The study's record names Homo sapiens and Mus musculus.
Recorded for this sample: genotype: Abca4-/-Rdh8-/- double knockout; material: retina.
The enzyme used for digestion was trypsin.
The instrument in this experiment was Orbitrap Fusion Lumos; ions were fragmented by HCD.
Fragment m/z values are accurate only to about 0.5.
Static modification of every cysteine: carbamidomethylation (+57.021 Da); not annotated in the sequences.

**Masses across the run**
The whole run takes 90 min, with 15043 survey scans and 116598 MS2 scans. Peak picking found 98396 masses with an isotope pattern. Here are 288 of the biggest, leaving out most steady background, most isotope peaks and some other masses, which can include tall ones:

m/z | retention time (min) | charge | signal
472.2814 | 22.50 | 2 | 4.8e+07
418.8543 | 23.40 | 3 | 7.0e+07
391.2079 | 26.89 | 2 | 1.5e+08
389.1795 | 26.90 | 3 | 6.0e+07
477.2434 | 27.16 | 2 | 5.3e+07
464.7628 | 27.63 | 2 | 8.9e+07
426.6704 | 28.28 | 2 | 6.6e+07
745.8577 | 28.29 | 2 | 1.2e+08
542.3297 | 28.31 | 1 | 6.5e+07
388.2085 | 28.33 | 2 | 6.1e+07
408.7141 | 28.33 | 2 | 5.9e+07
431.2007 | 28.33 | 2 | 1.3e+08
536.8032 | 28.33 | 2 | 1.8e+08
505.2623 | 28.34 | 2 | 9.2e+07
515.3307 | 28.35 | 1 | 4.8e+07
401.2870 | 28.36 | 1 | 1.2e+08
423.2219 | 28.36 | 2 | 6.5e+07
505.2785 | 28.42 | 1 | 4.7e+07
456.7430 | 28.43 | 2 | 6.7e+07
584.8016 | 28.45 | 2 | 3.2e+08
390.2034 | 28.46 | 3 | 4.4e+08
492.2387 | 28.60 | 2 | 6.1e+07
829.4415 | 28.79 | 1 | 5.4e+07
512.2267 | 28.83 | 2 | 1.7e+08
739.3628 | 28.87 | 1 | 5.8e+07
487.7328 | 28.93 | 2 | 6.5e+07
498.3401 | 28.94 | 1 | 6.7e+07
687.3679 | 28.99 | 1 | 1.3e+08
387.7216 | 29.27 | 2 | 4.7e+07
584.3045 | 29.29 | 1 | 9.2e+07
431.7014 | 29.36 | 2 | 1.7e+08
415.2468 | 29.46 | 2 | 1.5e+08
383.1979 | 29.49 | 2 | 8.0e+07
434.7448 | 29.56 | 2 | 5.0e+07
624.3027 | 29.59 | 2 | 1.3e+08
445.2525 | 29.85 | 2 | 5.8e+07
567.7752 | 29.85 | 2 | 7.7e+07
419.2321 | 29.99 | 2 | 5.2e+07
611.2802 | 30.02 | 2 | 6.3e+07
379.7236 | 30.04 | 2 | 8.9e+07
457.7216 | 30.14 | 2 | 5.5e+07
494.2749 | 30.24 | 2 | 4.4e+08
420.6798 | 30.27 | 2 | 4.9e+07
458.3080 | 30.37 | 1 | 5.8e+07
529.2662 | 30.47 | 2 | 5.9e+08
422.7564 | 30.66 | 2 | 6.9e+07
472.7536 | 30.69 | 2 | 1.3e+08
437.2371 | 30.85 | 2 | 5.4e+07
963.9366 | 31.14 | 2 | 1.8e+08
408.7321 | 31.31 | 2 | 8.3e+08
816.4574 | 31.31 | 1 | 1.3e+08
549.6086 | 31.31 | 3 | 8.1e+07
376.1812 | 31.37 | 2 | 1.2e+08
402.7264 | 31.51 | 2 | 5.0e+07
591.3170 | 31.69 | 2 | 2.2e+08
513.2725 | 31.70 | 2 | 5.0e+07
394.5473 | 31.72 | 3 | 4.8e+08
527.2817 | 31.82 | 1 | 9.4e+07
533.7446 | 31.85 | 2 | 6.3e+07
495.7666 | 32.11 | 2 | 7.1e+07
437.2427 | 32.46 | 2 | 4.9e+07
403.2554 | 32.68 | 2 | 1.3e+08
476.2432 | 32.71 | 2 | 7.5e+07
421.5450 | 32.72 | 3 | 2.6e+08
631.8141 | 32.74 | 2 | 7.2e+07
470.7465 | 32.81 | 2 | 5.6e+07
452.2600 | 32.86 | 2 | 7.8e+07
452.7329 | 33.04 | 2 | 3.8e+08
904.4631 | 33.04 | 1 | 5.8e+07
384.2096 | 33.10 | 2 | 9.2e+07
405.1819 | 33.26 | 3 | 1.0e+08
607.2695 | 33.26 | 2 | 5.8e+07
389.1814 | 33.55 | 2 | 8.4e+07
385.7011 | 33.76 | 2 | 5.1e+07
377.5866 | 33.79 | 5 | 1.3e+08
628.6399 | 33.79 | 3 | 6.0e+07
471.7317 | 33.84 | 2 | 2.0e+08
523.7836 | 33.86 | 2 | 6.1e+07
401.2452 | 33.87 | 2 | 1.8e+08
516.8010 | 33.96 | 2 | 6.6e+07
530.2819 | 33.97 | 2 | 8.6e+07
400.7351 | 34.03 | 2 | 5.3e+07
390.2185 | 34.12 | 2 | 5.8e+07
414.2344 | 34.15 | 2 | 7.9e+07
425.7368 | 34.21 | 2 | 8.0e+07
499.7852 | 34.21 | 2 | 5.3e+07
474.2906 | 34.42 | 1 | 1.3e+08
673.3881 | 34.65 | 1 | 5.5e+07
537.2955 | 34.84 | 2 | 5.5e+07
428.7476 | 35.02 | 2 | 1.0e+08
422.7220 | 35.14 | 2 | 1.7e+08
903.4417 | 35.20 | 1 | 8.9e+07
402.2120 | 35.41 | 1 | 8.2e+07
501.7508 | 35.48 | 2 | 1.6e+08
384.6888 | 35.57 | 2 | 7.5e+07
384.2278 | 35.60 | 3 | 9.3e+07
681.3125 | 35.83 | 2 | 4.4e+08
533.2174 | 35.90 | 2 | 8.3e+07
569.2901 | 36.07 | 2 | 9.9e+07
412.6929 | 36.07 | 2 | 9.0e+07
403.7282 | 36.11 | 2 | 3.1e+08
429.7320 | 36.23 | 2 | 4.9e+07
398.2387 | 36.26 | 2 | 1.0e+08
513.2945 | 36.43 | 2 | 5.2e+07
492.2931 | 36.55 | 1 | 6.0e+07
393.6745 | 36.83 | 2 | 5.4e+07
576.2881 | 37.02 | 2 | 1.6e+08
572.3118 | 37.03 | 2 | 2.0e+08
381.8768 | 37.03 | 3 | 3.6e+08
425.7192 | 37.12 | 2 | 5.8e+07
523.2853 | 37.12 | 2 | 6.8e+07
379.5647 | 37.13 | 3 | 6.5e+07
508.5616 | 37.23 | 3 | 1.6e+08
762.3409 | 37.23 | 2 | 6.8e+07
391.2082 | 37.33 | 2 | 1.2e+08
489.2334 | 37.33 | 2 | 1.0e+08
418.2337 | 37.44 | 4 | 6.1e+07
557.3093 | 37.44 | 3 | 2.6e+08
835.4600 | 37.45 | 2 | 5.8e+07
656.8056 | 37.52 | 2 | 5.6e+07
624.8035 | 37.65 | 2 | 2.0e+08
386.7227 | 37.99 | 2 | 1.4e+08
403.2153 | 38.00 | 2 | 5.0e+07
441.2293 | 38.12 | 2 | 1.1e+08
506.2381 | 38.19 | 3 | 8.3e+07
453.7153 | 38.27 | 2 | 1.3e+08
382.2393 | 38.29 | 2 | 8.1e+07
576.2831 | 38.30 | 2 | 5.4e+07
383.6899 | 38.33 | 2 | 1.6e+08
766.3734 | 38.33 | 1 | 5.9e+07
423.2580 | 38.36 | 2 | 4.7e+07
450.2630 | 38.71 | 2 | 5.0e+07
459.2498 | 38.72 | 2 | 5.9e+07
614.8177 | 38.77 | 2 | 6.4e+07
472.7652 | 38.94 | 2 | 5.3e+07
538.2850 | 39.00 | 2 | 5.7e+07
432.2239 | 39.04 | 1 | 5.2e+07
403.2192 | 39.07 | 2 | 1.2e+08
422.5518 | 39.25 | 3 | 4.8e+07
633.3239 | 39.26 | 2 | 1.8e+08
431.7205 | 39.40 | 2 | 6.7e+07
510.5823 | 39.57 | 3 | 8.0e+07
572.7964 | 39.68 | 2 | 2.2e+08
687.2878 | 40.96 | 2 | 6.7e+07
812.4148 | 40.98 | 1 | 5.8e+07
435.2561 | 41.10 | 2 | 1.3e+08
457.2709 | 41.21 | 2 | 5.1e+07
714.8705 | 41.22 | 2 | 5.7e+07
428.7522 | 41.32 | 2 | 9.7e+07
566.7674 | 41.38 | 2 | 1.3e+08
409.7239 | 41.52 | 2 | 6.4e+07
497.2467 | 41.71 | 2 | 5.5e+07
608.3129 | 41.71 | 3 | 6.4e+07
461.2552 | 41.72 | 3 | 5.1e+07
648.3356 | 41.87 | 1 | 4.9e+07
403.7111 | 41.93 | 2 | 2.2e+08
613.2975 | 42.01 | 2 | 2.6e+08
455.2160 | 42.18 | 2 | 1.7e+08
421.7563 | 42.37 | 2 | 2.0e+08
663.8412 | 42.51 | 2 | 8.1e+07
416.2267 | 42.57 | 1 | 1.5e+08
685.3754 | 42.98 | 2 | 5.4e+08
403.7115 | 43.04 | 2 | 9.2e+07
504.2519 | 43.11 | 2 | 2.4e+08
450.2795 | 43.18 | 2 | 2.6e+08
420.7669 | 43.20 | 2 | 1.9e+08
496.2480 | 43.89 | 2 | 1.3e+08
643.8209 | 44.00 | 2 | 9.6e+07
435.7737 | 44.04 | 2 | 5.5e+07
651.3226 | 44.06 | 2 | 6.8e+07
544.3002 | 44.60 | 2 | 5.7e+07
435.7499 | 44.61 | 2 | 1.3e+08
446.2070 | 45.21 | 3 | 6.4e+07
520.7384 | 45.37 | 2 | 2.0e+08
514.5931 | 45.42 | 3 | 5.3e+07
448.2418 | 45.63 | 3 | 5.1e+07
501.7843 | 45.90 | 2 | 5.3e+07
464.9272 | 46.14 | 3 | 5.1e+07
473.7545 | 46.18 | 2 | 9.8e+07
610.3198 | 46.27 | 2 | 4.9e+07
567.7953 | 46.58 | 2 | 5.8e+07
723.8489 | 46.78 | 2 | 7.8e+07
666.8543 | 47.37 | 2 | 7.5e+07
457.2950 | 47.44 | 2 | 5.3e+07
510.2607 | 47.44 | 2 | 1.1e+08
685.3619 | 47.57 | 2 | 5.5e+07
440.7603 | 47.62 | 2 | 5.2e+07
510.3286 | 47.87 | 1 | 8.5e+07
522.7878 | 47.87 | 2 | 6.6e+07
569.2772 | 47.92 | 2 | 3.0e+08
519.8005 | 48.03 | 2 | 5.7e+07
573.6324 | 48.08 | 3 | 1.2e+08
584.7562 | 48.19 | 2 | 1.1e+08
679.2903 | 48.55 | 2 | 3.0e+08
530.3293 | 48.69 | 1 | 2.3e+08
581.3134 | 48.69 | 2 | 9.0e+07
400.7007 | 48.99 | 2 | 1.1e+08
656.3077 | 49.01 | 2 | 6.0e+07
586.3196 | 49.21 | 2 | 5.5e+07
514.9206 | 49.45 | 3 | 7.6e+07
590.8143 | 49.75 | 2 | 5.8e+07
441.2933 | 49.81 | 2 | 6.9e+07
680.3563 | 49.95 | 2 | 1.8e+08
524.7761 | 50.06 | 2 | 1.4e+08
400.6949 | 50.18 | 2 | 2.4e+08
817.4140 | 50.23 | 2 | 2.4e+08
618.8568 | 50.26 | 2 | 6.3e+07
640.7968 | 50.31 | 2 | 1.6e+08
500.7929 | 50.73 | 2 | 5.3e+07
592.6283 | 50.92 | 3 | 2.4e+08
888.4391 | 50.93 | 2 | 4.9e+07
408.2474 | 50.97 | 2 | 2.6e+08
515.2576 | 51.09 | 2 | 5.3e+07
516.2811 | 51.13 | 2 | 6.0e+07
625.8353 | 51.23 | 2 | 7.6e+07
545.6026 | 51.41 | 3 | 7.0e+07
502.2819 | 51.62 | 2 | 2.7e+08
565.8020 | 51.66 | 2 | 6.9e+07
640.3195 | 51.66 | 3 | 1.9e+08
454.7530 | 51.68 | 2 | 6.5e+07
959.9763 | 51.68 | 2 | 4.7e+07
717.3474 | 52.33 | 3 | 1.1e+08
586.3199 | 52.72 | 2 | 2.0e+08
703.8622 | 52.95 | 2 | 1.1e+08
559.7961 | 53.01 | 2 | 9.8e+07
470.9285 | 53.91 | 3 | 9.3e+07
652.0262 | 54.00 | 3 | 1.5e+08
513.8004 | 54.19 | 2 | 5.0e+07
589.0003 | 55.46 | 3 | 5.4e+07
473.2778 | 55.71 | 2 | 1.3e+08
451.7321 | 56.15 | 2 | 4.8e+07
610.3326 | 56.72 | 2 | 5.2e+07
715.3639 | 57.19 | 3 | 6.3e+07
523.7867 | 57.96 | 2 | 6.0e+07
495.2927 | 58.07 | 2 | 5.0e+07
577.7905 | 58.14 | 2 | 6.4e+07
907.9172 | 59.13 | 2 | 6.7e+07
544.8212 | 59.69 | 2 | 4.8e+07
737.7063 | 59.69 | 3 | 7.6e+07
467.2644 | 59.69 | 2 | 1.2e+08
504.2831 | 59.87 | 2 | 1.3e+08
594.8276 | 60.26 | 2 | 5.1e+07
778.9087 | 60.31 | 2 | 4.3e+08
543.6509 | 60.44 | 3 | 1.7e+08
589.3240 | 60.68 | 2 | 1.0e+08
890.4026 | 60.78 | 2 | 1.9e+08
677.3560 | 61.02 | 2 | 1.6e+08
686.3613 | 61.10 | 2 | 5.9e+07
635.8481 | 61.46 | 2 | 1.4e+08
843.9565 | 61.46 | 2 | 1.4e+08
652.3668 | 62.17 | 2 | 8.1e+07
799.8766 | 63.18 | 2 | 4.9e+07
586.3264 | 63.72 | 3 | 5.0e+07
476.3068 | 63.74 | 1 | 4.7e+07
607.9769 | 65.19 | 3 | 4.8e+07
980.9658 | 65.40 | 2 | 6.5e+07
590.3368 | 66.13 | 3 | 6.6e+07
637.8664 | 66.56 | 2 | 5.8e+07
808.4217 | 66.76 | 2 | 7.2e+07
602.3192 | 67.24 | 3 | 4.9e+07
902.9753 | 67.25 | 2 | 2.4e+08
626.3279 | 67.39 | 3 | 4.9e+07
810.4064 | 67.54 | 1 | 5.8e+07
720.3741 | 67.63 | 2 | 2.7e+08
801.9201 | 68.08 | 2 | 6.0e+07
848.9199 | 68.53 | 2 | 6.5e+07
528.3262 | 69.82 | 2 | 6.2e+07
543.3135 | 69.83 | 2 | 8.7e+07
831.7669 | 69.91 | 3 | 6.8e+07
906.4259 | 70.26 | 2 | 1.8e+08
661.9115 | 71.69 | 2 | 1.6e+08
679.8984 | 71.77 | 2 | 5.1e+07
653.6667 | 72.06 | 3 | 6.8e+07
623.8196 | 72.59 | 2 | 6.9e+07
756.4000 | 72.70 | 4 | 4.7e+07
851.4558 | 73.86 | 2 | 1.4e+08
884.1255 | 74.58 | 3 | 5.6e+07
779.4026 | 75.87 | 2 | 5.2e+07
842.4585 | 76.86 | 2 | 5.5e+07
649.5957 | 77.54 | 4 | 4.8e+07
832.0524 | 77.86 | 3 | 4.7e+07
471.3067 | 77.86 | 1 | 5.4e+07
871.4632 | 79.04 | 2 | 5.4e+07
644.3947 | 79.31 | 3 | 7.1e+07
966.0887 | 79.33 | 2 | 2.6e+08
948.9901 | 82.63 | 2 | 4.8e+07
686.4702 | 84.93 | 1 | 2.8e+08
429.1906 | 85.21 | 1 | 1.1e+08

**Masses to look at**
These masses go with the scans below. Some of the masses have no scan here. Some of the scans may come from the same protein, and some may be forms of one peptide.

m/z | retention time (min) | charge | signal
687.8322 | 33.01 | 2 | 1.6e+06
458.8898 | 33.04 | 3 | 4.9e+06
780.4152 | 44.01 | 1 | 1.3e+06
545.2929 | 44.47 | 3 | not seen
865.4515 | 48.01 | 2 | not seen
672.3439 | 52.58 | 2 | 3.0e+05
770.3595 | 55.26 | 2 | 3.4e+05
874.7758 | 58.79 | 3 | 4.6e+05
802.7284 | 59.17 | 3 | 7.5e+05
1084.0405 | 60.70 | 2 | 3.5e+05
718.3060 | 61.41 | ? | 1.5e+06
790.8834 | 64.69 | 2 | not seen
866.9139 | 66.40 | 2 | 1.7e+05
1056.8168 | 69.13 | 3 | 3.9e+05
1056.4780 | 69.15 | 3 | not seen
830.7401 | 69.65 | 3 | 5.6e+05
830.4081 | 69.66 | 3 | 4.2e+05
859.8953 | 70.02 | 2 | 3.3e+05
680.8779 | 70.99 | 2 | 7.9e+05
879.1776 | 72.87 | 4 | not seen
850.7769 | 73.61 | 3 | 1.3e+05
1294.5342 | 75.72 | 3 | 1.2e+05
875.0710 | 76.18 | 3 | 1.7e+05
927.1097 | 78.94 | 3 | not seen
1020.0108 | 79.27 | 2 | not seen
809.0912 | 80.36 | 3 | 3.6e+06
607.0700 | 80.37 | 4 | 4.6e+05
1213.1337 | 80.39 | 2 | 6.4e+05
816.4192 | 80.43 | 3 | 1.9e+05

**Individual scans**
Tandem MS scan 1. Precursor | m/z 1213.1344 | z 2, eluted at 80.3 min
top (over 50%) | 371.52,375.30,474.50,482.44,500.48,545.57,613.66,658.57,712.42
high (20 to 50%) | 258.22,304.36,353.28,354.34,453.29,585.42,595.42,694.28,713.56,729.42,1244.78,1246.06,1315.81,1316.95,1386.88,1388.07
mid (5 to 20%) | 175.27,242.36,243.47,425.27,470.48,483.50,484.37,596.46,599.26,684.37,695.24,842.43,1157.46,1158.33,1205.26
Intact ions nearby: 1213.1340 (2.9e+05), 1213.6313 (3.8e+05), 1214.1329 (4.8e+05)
Fragment assignments: y5 (545.57) | b6 (712.42) | y3 (375.30) | b5 (613.66) | b3 (371.52) | b4 (500.48) | y4 (474.50) | y6 (658.57) | b4-H2O (482.44) | y7 (729.42) | b3-H2O (353.28) | y12 (1244.78) | b5-H2O (595.42) | y13 (1315.81) | y14 (1386.88) | y13 iso1 (1316.95) | a5 (585.42) | b6 iso1 (713.56) | y14 iso1 (1388.07) | y14 2+ (694.28) | y2 (304.36) | y1 (175.27) | y8 (842.43) | b2 (243.47) | a6 (684.37)
Putative peptide: ELQELVQAQAASGEELALAVAER
Reliability: near certain
Other possibilities: none
From: Retinaldehyde-binding protein 1 (Rlbp1, Q9Z275)

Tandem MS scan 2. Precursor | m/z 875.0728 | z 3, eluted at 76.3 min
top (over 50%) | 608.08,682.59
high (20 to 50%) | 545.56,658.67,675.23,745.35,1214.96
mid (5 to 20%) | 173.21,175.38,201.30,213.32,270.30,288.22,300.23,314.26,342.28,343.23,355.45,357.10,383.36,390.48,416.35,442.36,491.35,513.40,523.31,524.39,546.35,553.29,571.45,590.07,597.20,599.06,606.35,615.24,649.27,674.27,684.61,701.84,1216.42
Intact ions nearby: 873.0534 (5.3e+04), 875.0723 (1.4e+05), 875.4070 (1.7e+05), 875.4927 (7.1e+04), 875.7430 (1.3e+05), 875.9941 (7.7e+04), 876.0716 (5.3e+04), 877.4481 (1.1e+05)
Fragment assignments: y11 2+ (608.08) | y11 (1214.96) | y6 (745.35) | y12 2+ (658.67) | y4 (545.56) | y5 (674.27) | a2 (173.21) | b2 (201.30) | y11-H2O 2+ (599.06) | b3-H2O (270.30) | y1 (175.38) | y3 (416.35) | b3 (288.22) | b22-H2O 2+ (1216.42)
Putative peptide: SLSMCNLIMEETPDSGLAEEIQR
Reliability: very likely
Other possibilities: none
From: Amphiphysin (Amph, A0A668KM31)

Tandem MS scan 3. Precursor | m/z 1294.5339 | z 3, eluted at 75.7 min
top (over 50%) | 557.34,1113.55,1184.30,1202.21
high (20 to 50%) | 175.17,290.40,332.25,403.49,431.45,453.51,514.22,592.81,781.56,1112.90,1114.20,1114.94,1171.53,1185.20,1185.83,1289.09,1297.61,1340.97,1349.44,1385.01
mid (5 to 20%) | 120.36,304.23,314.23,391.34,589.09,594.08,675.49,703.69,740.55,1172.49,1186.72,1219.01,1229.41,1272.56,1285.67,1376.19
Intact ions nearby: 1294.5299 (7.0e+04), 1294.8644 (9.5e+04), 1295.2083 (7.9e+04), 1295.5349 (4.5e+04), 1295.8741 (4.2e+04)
Fragment assignments: y9 (1184.30) | y8 2+ (557.34) | y20 2+ (1202.21) | y8 (1113.55) | y9 iso1 (1185.20) | y1 (175.17) | y2 (290.40) | y9 2+ (592.81) | y10 (1297.61) | b24 2+ (1385.01) | y3 (453.51) | b23 2+ (1349.44) | b23-H2O 2+ (1340.97) | b7 (781.56) | b3 (304.23) | b24-H2O 2+ (1376.19) | b4 or b7 2+ (391.34) | b12 2+ (740.55) | imm. F (120.36)
Putative peptide: TSDSFDKFDFCEPSFVTGN[Deamidated]CLEIAPDCCQYDR
Reliability: toss-up
Other possibilities: TSDSFDKFDFCEPSFVTGNCLEIAPDCCQYDR with an M+1 precursor, long shot
From: Protein-L-isoaspartate O-methyltransferase domain-containing protein 2 (Pcmtd2, Q8BHD8), if the peptide is right

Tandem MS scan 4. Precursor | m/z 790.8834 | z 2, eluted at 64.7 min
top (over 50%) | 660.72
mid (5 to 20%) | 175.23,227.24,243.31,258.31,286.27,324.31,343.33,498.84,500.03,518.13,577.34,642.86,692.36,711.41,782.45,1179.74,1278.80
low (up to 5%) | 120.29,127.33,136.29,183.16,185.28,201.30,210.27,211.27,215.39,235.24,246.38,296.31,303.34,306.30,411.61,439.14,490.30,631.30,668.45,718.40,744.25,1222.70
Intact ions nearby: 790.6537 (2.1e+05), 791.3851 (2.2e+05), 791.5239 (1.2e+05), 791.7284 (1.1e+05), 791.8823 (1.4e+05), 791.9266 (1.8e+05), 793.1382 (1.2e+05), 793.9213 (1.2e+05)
Fragment assignments: y3 (343.33) | y6 (692.36) | b2-NH3 (286.27) | y5 (577.34) | y10 (1179.74) | y11 (1278.80) | y1 (175.23) | b2 (303.34) | imm. F (120.29) | y2 (246.38) | b5-NH3 (631.30) | y4 (490.30)
Putative peptide: K[Carbamyl]MVDMLQDSFPAR
Reliability: likely
Other possibilities: [Carbamyl]-KMVDMLQDSFPAR, long shot
From: Retinaldehyde-binding protein 1 (Rlbp1, Q9Z275)

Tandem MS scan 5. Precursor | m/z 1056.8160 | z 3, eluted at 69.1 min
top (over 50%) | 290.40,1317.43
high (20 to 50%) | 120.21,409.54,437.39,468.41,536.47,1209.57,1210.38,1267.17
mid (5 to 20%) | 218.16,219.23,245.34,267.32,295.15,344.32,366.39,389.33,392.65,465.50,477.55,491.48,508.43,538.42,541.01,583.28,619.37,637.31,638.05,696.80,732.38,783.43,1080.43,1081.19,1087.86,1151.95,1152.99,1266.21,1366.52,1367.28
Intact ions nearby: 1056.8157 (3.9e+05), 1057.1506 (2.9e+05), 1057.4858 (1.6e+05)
Fragment assignments: b3 (290.40) | imm. F (120.21) | b4 (437.39) | y4 (468.41) | b5 (536.47) | y21 2+ (1209.57) | y24 2+ (1366.52) | y22 2+ (1266.21) | y19 2+ (1087.86) | a5 (508.43) | y20 2+ (1151.95) | b6-H2O (619.37) | b6 (637.31) | y5 (583.28) | b4 2+ (219.23) | b7-H2O (732.38) | y10 2+ (541.01) | y10 (1080.43) | y7 (783.43) | y18 3+ (696.80) | y2 (218.16) | y7 2+ (392.65)
Putative peptide: AAFFVTLDESEQGYREEDPEASIDSYAK with an M+1 precursor
Reliability: toss-up
Other possibilities: none
From: Carnitine O-palmitoyltransferase 1, liver isoform (Cpt1a, P97742), if the peptide is right

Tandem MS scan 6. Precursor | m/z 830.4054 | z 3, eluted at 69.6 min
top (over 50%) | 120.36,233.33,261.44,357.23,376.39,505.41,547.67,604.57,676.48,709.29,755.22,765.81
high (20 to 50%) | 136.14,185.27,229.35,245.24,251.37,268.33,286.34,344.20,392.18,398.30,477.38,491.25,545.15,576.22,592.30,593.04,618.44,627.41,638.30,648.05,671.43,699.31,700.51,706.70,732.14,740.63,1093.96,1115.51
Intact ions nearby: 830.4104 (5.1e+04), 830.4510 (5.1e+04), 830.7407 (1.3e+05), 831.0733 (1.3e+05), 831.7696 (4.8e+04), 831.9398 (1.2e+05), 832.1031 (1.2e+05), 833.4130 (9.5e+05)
Fragment assignments: a2 (233.33) | y13 2+ (765.81) | y12 2+ (709.29) | b3 (376.39) | imm. F (120.36) | b2 (261.44) | b4 (505.41) | y10 2+ (547.67) | b5 (604.57) | y5 (618.44) | y11 2+ (627.41) | imm. Y (136.14) | y10 (1093.96) | y19 2+ (1115.51) | a4 (477.38) | b11 2+ (699.31)
Putative peptide: LFDEVQEVIYCPAAVHNDLEK
Reliability: near certain
Other possibilities: none
From: Secernin-3 (Scrn3, Q3TMH2)

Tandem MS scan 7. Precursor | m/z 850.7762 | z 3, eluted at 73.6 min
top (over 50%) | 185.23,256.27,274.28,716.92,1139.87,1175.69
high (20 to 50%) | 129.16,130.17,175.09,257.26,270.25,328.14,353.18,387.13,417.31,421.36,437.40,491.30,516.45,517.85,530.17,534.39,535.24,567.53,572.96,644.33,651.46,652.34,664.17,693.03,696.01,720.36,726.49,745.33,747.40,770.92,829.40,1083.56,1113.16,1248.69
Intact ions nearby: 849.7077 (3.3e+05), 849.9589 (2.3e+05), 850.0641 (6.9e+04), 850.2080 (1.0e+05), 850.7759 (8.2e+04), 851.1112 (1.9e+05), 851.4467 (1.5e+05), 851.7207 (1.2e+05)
Fragment assignments: b13 2+ (716.92) | y2-H2O or b3-H2O (256.27) | y2 or b3 (274.28) | y4 or b5 (534.39) | y13 2+ (745.33) | b4 (387.13) | b7 (720.36) | y1 (175.09) | y3 (421.36)
Putative peptide: TTAIM[Oxidation]ADNIDKIETSGPLELFVR
Reliability: very likely
Other possibilities: none
From: Odorant-binding protein 1b (Obp1b, A2AEP0)

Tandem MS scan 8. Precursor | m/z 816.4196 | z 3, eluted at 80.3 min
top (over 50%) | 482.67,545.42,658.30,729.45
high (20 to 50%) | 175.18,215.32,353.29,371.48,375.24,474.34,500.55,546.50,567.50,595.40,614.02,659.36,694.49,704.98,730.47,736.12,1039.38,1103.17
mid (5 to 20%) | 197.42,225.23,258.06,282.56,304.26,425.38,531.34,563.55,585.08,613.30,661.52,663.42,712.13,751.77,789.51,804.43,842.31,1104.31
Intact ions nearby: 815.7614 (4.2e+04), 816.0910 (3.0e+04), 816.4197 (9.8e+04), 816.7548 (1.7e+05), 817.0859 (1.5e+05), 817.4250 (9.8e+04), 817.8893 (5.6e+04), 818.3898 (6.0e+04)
Relative to scan 1, the neutral mass is about 21.98 Da heavier. Recurring here: scan 1's b5, y1, y2, y3, y4, y5, y6 and y7. Shifted by that mass, divided by the ion's charge: that scan's y14 2+ to 704.98.
Fragment assignments: y7 (729.45) | y5 (545.42) | y6 (658.30) | a2 (215.32) | y7 iso1 (730.47) | b3-H2O (353.29) | y4 (474.34) | y21 2+ (1103.17) | y14 2+ (704.98) | b5-H2O (595.40) | y6 iso1 (659.36) | b3 (371.48) | y20 2+ or b9 (1039.38) | y3 (375.24) | b6-H2O (694.49) | y5 iso1 (546.50) | y1 (175.18) | y16 2+ (804.43) | b2-H2O (225.23) | y2 (304.26) | b13 2+ (663.42) | b5 (613.30)
Putative peptide: ELQELVQAQAASGEELALAVAER + a sodium ion in place of a proton (+21.982 Da) (site open)
Reliability: very likely
Other possibilities: none
From: Retinaldehyde-binding protein 1 (Rlbp1, Q9Z275)

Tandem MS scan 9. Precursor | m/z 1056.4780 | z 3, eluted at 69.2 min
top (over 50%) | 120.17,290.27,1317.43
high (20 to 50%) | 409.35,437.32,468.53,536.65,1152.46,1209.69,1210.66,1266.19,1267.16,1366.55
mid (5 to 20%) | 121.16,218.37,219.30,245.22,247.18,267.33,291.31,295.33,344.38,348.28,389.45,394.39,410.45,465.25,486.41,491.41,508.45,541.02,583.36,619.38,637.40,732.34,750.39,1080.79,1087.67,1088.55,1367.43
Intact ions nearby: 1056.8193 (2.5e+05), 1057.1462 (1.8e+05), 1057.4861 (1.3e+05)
Fragment assignments: b3 (290.27) | imm. F (120.17) | y21 2+ (1209.69) | b4 (437.32) | y24 2+ (1366.55) | a4 (409.35) | y4 (468.53) | y22 2+ (1266.19) | y20 2+ (1152.46) | a5 (508.45) | b6 (637.40) | y5 (583.36) | y10 (1080.79) | y10 2+ (541.02) | b4 2+ (219.30) | b6-H2O (619.38) | b7 (750.39) | y19 2+ (1087.67) | y2 (218.37)
Putative peptide: AAFFVTLDESEQGYREEDPEASIDSYAK
Reliability: very likely
Other possibilities: none
From: Carnitine O-palmitoyltransferase 1, liver isoform (Cpt1a, P97742)

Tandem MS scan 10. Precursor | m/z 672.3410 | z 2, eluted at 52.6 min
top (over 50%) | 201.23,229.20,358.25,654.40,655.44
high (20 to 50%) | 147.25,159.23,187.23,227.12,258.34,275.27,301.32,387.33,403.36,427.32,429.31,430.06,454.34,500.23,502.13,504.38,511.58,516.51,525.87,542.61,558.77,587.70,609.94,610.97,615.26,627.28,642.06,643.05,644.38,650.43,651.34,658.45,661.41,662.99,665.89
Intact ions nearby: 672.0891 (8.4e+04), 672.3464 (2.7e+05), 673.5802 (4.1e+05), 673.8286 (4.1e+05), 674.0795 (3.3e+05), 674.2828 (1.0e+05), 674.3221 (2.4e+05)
Fragment assignments: a2 (201.23) | b3 (358.25) | b2 (229.20) | y7 (658.45) | y5 (516.51) | y3 (275.27) | b5 (500.23) | y2-NH3 (187.23) | b6 (615.26) | y4 (403.36) | y1 (147.25) | b4 (429.31)
Putative peptide: DLEAADAAALQAGK
Reliability: near certain
Other possibilities: none
From: Retinol dehydrogenase 10 (Rdh10, Q8VCH7)

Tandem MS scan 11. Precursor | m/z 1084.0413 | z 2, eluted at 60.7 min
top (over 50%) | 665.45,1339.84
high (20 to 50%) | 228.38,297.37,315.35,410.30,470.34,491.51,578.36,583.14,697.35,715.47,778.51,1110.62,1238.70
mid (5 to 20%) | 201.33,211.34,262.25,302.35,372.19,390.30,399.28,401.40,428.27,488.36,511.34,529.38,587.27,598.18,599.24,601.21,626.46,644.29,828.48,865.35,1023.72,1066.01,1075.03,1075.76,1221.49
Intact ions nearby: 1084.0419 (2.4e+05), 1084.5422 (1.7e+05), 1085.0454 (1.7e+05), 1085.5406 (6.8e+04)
Fragment assignments: y6 (665.45) | y13 (1339.84) | b2 (228.38) | y5 (578.36) | b3-H2O (297.37) | y12 (1238.70) | b3 (315.35) | y11 (1110.62) | b7 (715.47) | y4 (491.51) | y7 (778.51) | b4-H2O (410.30) | b6 (644.29) | y2 (262.25) | y3 (390.30) | b5 (529.38) | b4 (428.27) | p-H2O 2+ (1075.03) | b5-H2O (511.34) | y10 (1023.72) | b2-NH3 (211.34) | b6-H2O (626.46) | b8 (828.48)
Putative peptide: VQSLTDALTQSSASLSSTQDK
Reliability: near certain
Other possibilities: none
From: Rootletin (Crocc, Q8CJ40)

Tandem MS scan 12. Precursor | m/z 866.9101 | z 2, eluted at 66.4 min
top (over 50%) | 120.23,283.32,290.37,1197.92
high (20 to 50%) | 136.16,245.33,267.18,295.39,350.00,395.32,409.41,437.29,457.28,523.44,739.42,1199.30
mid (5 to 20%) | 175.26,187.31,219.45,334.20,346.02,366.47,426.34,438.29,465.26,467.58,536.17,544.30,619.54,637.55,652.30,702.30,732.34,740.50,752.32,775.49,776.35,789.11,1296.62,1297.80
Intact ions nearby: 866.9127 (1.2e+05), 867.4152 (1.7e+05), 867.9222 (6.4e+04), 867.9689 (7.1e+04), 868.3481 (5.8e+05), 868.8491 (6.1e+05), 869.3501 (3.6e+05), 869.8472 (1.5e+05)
Against scan 9, the neutral mass is about 1434.61 Da lighter. Shared peaks include that scan's b3, b4 and b6.
Fragment assignments: imm. F (120.23) | y10 (1197.92) | b3 (290.37) | a4 (409.41) | b4 (437.29) | imm. Y (136.16) | y4 (523.44) | y3 (395.32) | y6 (739.42) | y1 (175.26) | b5 (536.17) | b6 (637.55) | y11 (1296.62) | b6-H2O (619.54) | b4 iso1 (438.29) | y11 iso1 (1297.80) | y5 (652.30)
Putative peptide: AAFFVTLDESEQGYR
Reliability: near certain
Other possibilities: none
From: Carnitine O-palmitoyltransferase 1, liver isoform (Cpt1a, P97742)

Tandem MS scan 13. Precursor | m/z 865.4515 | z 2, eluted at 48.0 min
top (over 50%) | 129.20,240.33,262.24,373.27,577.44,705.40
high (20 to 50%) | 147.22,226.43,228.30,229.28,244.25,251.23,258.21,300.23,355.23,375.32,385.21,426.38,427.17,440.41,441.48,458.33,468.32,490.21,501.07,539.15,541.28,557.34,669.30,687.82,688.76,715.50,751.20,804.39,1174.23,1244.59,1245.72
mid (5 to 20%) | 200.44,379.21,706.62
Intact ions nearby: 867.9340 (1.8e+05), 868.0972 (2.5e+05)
Fragment assignments: y1-H2O (129.20) | y5 (577.44) | y6 (705.40) | y2 (262.24) | b3 (373.27) | y3 (375.32) | b3-H2O (355.23) | b2 (258.21) | y11 (1244.59) | a4 (458.33) | y1 (147.22) | y4 (490.21) | b5 (557.34) | y7 (804.39) | b4-H2O (468.32) | y2-H2O (244.25)
Putative peptide: EKDLAQLQVQSDLDK
Reliability: near certain
Other possibilities: none
From: Rootletin (Crocc, Q8CJ40)

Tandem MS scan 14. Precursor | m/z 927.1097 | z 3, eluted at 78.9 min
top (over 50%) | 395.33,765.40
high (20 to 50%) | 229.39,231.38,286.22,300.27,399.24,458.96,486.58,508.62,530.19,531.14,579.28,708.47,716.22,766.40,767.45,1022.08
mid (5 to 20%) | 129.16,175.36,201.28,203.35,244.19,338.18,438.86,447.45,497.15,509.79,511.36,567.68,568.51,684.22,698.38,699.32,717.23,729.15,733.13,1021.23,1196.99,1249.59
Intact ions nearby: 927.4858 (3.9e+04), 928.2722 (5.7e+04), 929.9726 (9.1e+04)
Fragment assignments: y7 (765.40) | y3 (395.33) | y5 (579.28) | b6 (716.22) | y7 iso1 (766.40) | b5 (530.19) | y6 (708.47) | a3 (300.27) | b6-H2O (698.38) | y12 (1249.59) | y1 (175.36) | b6 iso1 (717.23) | y2 (338.18) | y8 2+ (447.45) | y10 2+ (511.36)
Putative peptide: TEPMAWNETADLGLDIGAQGEALGYR with an M+1 precursor
Reliability: very likely
Other possibilities: none
From: Catenin beta-1 (Ctnnb1, Q02248)

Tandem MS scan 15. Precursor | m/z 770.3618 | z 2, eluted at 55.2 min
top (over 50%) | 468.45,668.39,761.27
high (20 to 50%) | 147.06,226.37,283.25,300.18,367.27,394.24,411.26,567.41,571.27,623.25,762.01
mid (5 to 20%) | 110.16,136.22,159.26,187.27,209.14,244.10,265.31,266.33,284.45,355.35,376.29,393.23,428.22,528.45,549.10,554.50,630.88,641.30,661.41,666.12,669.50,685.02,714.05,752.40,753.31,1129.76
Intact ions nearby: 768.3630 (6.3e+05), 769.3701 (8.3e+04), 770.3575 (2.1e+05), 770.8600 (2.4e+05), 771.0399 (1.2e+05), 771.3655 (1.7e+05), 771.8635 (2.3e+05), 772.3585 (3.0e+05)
Fragment assignments: y4 (468.45) | y6 (668.39) | p-H2O 2+ (761.27) | y3 (367.27) | b4 (411.26) | b5 (571.27) | b4-NH3 (394.24) | b3 (283.25) | y1 (147.06) | b2 (226.37) | y5 (567.41) | b7-H2O (753.31) | b2-NH3 (209.14) | y7-NH3 (752.40) | b4-H2O (393.23) | b3-H2O (265.31) | y10 (1129.76) | b6-NH3 (641.30) | y6 iso1 (669.50) | imm. Y (136.22)
Putative peptide: [Gln->pyro-Glu]-QNGQCSLTTVTGYK
Reliability: near certain
Other possibilities: none
From: Odorant-binding protein 1b (Obp1b, A2AEP0)

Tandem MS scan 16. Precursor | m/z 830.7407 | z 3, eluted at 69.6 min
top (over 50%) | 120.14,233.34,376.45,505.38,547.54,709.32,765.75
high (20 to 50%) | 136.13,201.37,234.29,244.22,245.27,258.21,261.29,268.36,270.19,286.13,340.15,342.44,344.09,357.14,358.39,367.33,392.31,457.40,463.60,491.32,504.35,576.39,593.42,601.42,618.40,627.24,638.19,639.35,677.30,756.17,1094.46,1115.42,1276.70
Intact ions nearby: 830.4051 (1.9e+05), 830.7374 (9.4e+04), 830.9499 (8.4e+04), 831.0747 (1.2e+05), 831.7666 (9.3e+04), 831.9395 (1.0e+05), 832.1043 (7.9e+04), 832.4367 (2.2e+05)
Fragment assignments: a2 (233.34) | y12 2+ (709.32) | b3 (376.45) | b4 (505.38) | y13 2+ (765.75) | imm. F (120.14) | y10 (1094.46) | b2 (261.29) | imm. Y (136.13) | y6 (756.17) | y19 2+ (1115.42) | y5-H2O (601.42) | y4 (504.35) | b3-H2O (358.39)
Putative peptide: LFDEVQEVIYCPAAVHN[Deamidated]DLEK
Reliability: toss-up
Other possibilities: LFDEVQEVIYCPAAVHNDLEK with an M+1 precursor, long shot
From: Secernin-3 (Scrn3, Q3TMH2), if the peptide is right

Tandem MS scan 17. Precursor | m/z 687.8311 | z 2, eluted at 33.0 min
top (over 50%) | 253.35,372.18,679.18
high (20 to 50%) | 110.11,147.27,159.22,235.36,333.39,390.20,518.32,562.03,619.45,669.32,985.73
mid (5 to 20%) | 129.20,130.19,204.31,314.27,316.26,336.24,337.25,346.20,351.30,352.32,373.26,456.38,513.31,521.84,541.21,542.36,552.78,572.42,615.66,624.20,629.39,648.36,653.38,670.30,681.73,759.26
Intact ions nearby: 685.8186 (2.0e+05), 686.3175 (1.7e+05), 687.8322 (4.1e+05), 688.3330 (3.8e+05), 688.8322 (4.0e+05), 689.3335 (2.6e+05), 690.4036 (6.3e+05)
Fragment assignments: b2 (253.35) | b3-H2O (372.18) | p-H2O 2+ (679.18) | y9 2+ (562.03) | imm. W (159.22) | b3 (390.20) | y2 (333.39) | y1 (147.27) | y4 (518.32) | y10 2+ (619.45) | b2-H2O (235.36) | y8 (985.73) | y1-H2O (129.20) | b3-H2O iso1 (373.26) | y2-NH3 (316.26) | y5-NH3 (629.39)
Putative peptide: HDHPELQGQWK
Reliability: near certain
Other possibilities: none
From: Odorant-binding protein 1b (Obp1b, A2AEP0)

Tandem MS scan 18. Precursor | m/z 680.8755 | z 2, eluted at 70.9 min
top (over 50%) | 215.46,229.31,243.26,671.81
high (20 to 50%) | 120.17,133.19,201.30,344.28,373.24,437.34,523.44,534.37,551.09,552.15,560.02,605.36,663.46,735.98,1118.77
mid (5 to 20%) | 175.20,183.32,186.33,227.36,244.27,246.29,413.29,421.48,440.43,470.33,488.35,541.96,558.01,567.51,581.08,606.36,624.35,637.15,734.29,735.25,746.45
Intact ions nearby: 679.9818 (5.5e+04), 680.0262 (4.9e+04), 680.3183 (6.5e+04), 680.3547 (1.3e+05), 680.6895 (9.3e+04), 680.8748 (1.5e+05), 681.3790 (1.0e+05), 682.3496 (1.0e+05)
Fragment assignments: b2 (243.26) | p-H2O 2+ (671.81) | y10-H2O 2+ (551.09) | y10 (1118.77) | y5 (663.46) | y10 2+ (560.02) | y7 2+ (437.34) | b3 (344.28) | y4 (534.37) | imm. F (120.17) | b5-H2O (470.33) | b5 (488.35) | y3 (421.48) | y1 (175.20) | y11 2+ (624.35) | b4-H2O (413.29)
Putative peptide: IETSGPLELFVR
Reliability: near certain
Other possibilities: none
From: Odorant-binding protein 1b (Obp1b, A2AEP0)

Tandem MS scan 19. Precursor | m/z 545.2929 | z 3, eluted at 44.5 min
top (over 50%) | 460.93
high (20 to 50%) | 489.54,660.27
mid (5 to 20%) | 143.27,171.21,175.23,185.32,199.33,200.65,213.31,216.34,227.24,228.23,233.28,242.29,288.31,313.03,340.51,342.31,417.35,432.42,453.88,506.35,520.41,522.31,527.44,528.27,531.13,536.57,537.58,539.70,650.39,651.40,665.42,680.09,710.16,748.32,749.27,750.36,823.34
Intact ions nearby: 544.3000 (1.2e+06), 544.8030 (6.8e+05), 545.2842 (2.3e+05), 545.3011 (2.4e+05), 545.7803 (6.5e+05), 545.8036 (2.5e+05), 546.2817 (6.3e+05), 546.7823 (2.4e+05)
Fragment assignments: b12 2+ (460.93) | y3 2+ (185.32) | y11 2+ (528.27) | y1 (175.23) | b11 2+ (432.42) | b6 (522.31)
Putative peptide: GPGGPRGGLGGGMRGPPR with an M+1 precursor
Reliability: toss-up
Other possibilities: none
From: Ras GTPase-activating protein-binding protein 1 (G3BP1, Q13283, Homo sapiens), if the peptide is right

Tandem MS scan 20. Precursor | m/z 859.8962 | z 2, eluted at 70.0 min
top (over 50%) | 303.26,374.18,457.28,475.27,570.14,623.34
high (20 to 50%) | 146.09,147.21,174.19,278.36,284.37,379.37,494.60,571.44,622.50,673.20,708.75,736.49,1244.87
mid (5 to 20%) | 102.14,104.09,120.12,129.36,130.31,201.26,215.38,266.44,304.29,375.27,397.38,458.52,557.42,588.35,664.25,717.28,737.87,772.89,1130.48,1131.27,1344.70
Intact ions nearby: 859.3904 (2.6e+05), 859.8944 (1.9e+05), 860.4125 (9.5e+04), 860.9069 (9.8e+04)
Fragment assignments: y5 (623.34) | y11 2+ (673.20) | y6 (736.49) | y3 (379.37) | y12 2+ (708.75) | y1 or a1 (147.21) | y10 2+ (622.50) | b5-H2O (571.44) | y2 (278.36) | imm. M (104.09) | b3 (375.27) | y11 (1344.70) | y13 2+ (772.89)
Putative peptide: [Carbamyl]-MEATLEQHLEDTMK
Reliability: likely
Other possibilities: none
From: Ragulator complex protein LAMTOR5 (Lamtor5, Q9D1L9), if the peptide is right

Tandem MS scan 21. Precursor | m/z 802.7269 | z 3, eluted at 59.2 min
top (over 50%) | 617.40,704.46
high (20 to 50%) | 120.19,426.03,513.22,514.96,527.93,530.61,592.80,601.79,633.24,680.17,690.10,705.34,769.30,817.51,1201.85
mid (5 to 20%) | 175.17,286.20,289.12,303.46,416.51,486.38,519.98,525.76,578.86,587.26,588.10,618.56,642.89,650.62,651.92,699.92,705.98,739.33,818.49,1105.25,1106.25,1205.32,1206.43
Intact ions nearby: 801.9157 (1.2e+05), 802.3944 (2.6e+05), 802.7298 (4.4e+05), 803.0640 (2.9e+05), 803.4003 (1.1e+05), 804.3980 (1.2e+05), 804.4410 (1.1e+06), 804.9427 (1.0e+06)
Fragment assignments: y6 (704.46) | y5 (617.40) | y6 iso1 (705.34) | imm. F (120.19) | b4 (513.22) | b10 2+ (527.93) | y7 (817.51) | y14 2+ (769.30) | y5 iso1 (618.56) | y2-NH3 (286.20) | y1 (175.17)
Putative peptide: FLHDPSATQGFVGCALSSNIQR with an M+1 precursor
Reliability: likely
Other possibilities: FLHDPSATQGFVGCALSSN[Deamidated]IQR, long shot
From: Methanethiol oxidase (Selenbp1, P17563) (or a close relative)

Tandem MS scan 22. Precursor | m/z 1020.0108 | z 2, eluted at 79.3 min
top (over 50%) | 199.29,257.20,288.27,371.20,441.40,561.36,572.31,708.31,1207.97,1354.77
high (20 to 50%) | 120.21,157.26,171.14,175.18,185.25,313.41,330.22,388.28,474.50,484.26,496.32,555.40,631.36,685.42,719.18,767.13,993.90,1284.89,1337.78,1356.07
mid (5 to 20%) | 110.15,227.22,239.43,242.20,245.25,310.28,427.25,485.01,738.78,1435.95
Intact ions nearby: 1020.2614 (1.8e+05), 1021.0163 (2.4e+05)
Fragment assignments: b5 (572.31) | y4 (561.36) | y10 (1354.77) | b4 (441.40) | y5 (708.31) | y2 (288.27) | b3 (313.41) | b5-NH3 (555.40) | y3 (474.50) | b6 (685.42) | y1 (175.18) | imm. F (120.21) | a2 (157.26) | b2 (185.25) | y10-NH3 (1337.78)
Putative peptide: AIQQMLFQNQEFSWLR
Reliability: near certain
Other possibilities: none
From: Sodium-coupled neutral amino acid transporter 3 (Slc38a3, Q9DCP2)

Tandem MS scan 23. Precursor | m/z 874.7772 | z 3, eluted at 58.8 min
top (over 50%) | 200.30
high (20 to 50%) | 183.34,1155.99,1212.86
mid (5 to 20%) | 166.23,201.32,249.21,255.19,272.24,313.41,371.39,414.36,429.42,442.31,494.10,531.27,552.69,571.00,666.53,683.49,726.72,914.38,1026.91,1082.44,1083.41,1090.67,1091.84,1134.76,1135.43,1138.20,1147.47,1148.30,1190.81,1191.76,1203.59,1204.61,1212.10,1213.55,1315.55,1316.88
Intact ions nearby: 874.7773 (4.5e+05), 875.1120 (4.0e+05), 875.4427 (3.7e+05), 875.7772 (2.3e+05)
Fragment assignments: b2 (200.30) | y20 2+ (1155.99) | b3 (313.41) | b4 (442.31) | y2 (272.24) | y13 2+ (726.72) | y7 2+ (429.42) | y21 2+ (1212.10) | b6 (683.49) | a4 (414.36) | b6-NH3 (666.53) | y2-NH3 (255.19) | y9 2+ (531.27)
Putative peptide: AQLEQLTTK[Carbamyl]DHGPVFGPCSQLPR
Reliability: long shot
Other possibilities: none
From: Retinaldehyde-binding protein 1 (Rlbp1, Q9Z275), if the peptide is right

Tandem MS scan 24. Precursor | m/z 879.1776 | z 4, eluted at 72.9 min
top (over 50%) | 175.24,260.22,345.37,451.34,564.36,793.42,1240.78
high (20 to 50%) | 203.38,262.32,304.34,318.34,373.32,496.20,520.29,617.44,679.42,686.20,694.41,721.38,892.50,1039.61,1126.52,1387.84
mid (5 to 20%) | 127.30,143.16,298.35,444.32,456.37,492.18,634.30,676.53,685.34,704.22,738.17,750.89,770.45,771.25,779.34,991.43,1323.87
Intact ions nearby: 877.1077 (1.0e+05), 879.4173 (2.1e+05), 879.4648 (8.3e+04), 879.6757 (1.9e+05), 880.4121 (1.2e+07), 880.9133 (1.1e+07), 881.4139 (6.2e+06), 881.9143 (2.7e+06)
Fragment assignments: no ion series assigned
Putative peptide: no peptide assigned

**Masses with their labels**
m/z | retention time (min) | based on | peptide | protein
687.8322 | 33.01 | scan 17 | HDHPELQGQWK | Obp1b
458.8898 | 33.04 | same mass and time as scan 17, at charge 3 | HDHPELQGQWK | Obp1b
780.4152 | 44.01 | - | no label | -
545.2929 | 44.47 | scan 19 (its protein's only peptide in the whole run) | GPGGPRGGLGGGMRGPPR with an M+1 precursor (only a guess) | G3BP1, if the peptide is right (rests on one peptide)
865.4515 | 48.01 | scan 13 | EKDLAQLQVQSDLDK | Crocc
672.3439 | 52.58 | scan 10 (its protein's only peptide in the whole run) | DLEAADAAALQAGK | Rdh10 (rests on one peptide)
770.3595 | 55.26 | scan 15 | [Gln->pyro-Glu]-QNGQCSLTTVTGYK | Obp1b
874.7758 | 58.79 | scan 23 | AQLEQLTTK[Carbamyl]DHGPVFGPCSQLPR (only a guess) | Rlbp1, if the peptide is right
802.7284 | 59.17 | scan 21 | FLHDPSATQGFVGCALSSNIQR with an M+1 precursor (modification uncertain) | Selenbp1 (or a close relative)
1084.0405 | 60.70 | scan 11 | VQSLTDALTQSSASLSSTQDK | Crocc
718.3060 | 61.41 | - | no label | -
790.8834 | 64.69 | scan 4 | K[Carbamyl]MVDMLQDSFPAR (site uncertain) | Rlbp1
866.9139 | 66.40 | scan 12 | AAFFVTLDESEQGYR | Cpt1a
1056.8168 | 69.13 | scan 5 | AAFFVTLDESEQGYREEDPEASIDSYAK with an M+1 precursor (only a guess) | Cpt1a, if the peptide is right
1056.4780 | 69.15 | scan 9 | AAFFVTLDESEQGYREEDPEASIDSYAK | Cpt1a
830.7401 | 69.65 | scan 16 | LFDEVQEVIYCPAAVHN[Deamidated]DLEK (only a guess) | Scrn3, if the peptide is right
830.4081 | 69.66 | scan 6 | LFDEVQEVIYCPAAVHNDLEK | Scrn3
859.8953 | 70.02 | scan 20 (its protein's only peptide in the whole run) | [Carbamyl]-MEATLEQHLEDTMK (uncertain) | Lamtor5, if the peptide is right (rests on one peptide)
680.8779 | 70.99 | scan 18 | IETSGPLELFVR | Obp1b
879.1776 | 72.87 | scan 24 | no label | -
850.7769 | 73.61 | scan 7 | TTAIM[Oxidation]ADNIDKIETSGPLELFVR | Obp1b
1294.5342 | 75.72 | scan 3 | TSDSFDKFDFCEPSFVTGN[Deamidated]CLEIAPDCCQYDR (only a guess) | Pcmtd2, if the peptide is right
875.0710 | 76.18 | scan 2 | SLSMCNLIMEETPDSGLAEEIQR | Amph
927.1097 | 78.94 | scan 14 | TEPMAWNETADLGLDIGAQGEALGYR with an M+1 precursor | Ctnnb1
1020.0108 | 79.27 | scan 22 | AIQQMLFQNQEFSWLR | Slc38a3
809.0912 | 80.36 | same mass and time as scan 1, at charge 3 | ELQELVQAQAASGEELALAVAER | Rlbp1
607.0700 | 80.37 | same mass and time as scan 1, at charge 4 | ELQELVQAQAASGEELALAVAER | Rlbp1
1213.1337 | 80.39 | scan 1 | ELQELVQAQAASGEELALAVAER | Rlbp1
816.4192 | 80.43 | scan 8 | ELQELVQAQAASGEELALAVAER plus a sodium ion in place of a proton (+21.982 Da), site not determined | Rlbp1

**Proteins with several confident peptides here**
- Scans 1, 4 and 8: 2 peptides of Retinaldehyde-binding protein 1 (Rlbp1, Q9Z275). These scans cover residues 65-87 and 222-234 of its 317 residues. Scan 23 may belong here too.
- Scans 7, 15, 17 and 18: 4 peptides of Odorant-binding protein 1b (Obp1b, A2AEP0). These scans cover residues 20-53 and 72-85 of its 171 residues.
- Scans 9 and 12: 2 peptides of Carnitine O-palmitoyltransferase 1, liver isoform (Cpt1a, P97742). These scans cover residues 414-441 of its 773 residues. Scan 5 may belong here too.
- Scans 11 and 13: 2 peptides of Rootletin (Crocc, Q8CJ40). These scans cover residues 380-394 and 1721-1741 of its 2009 residues.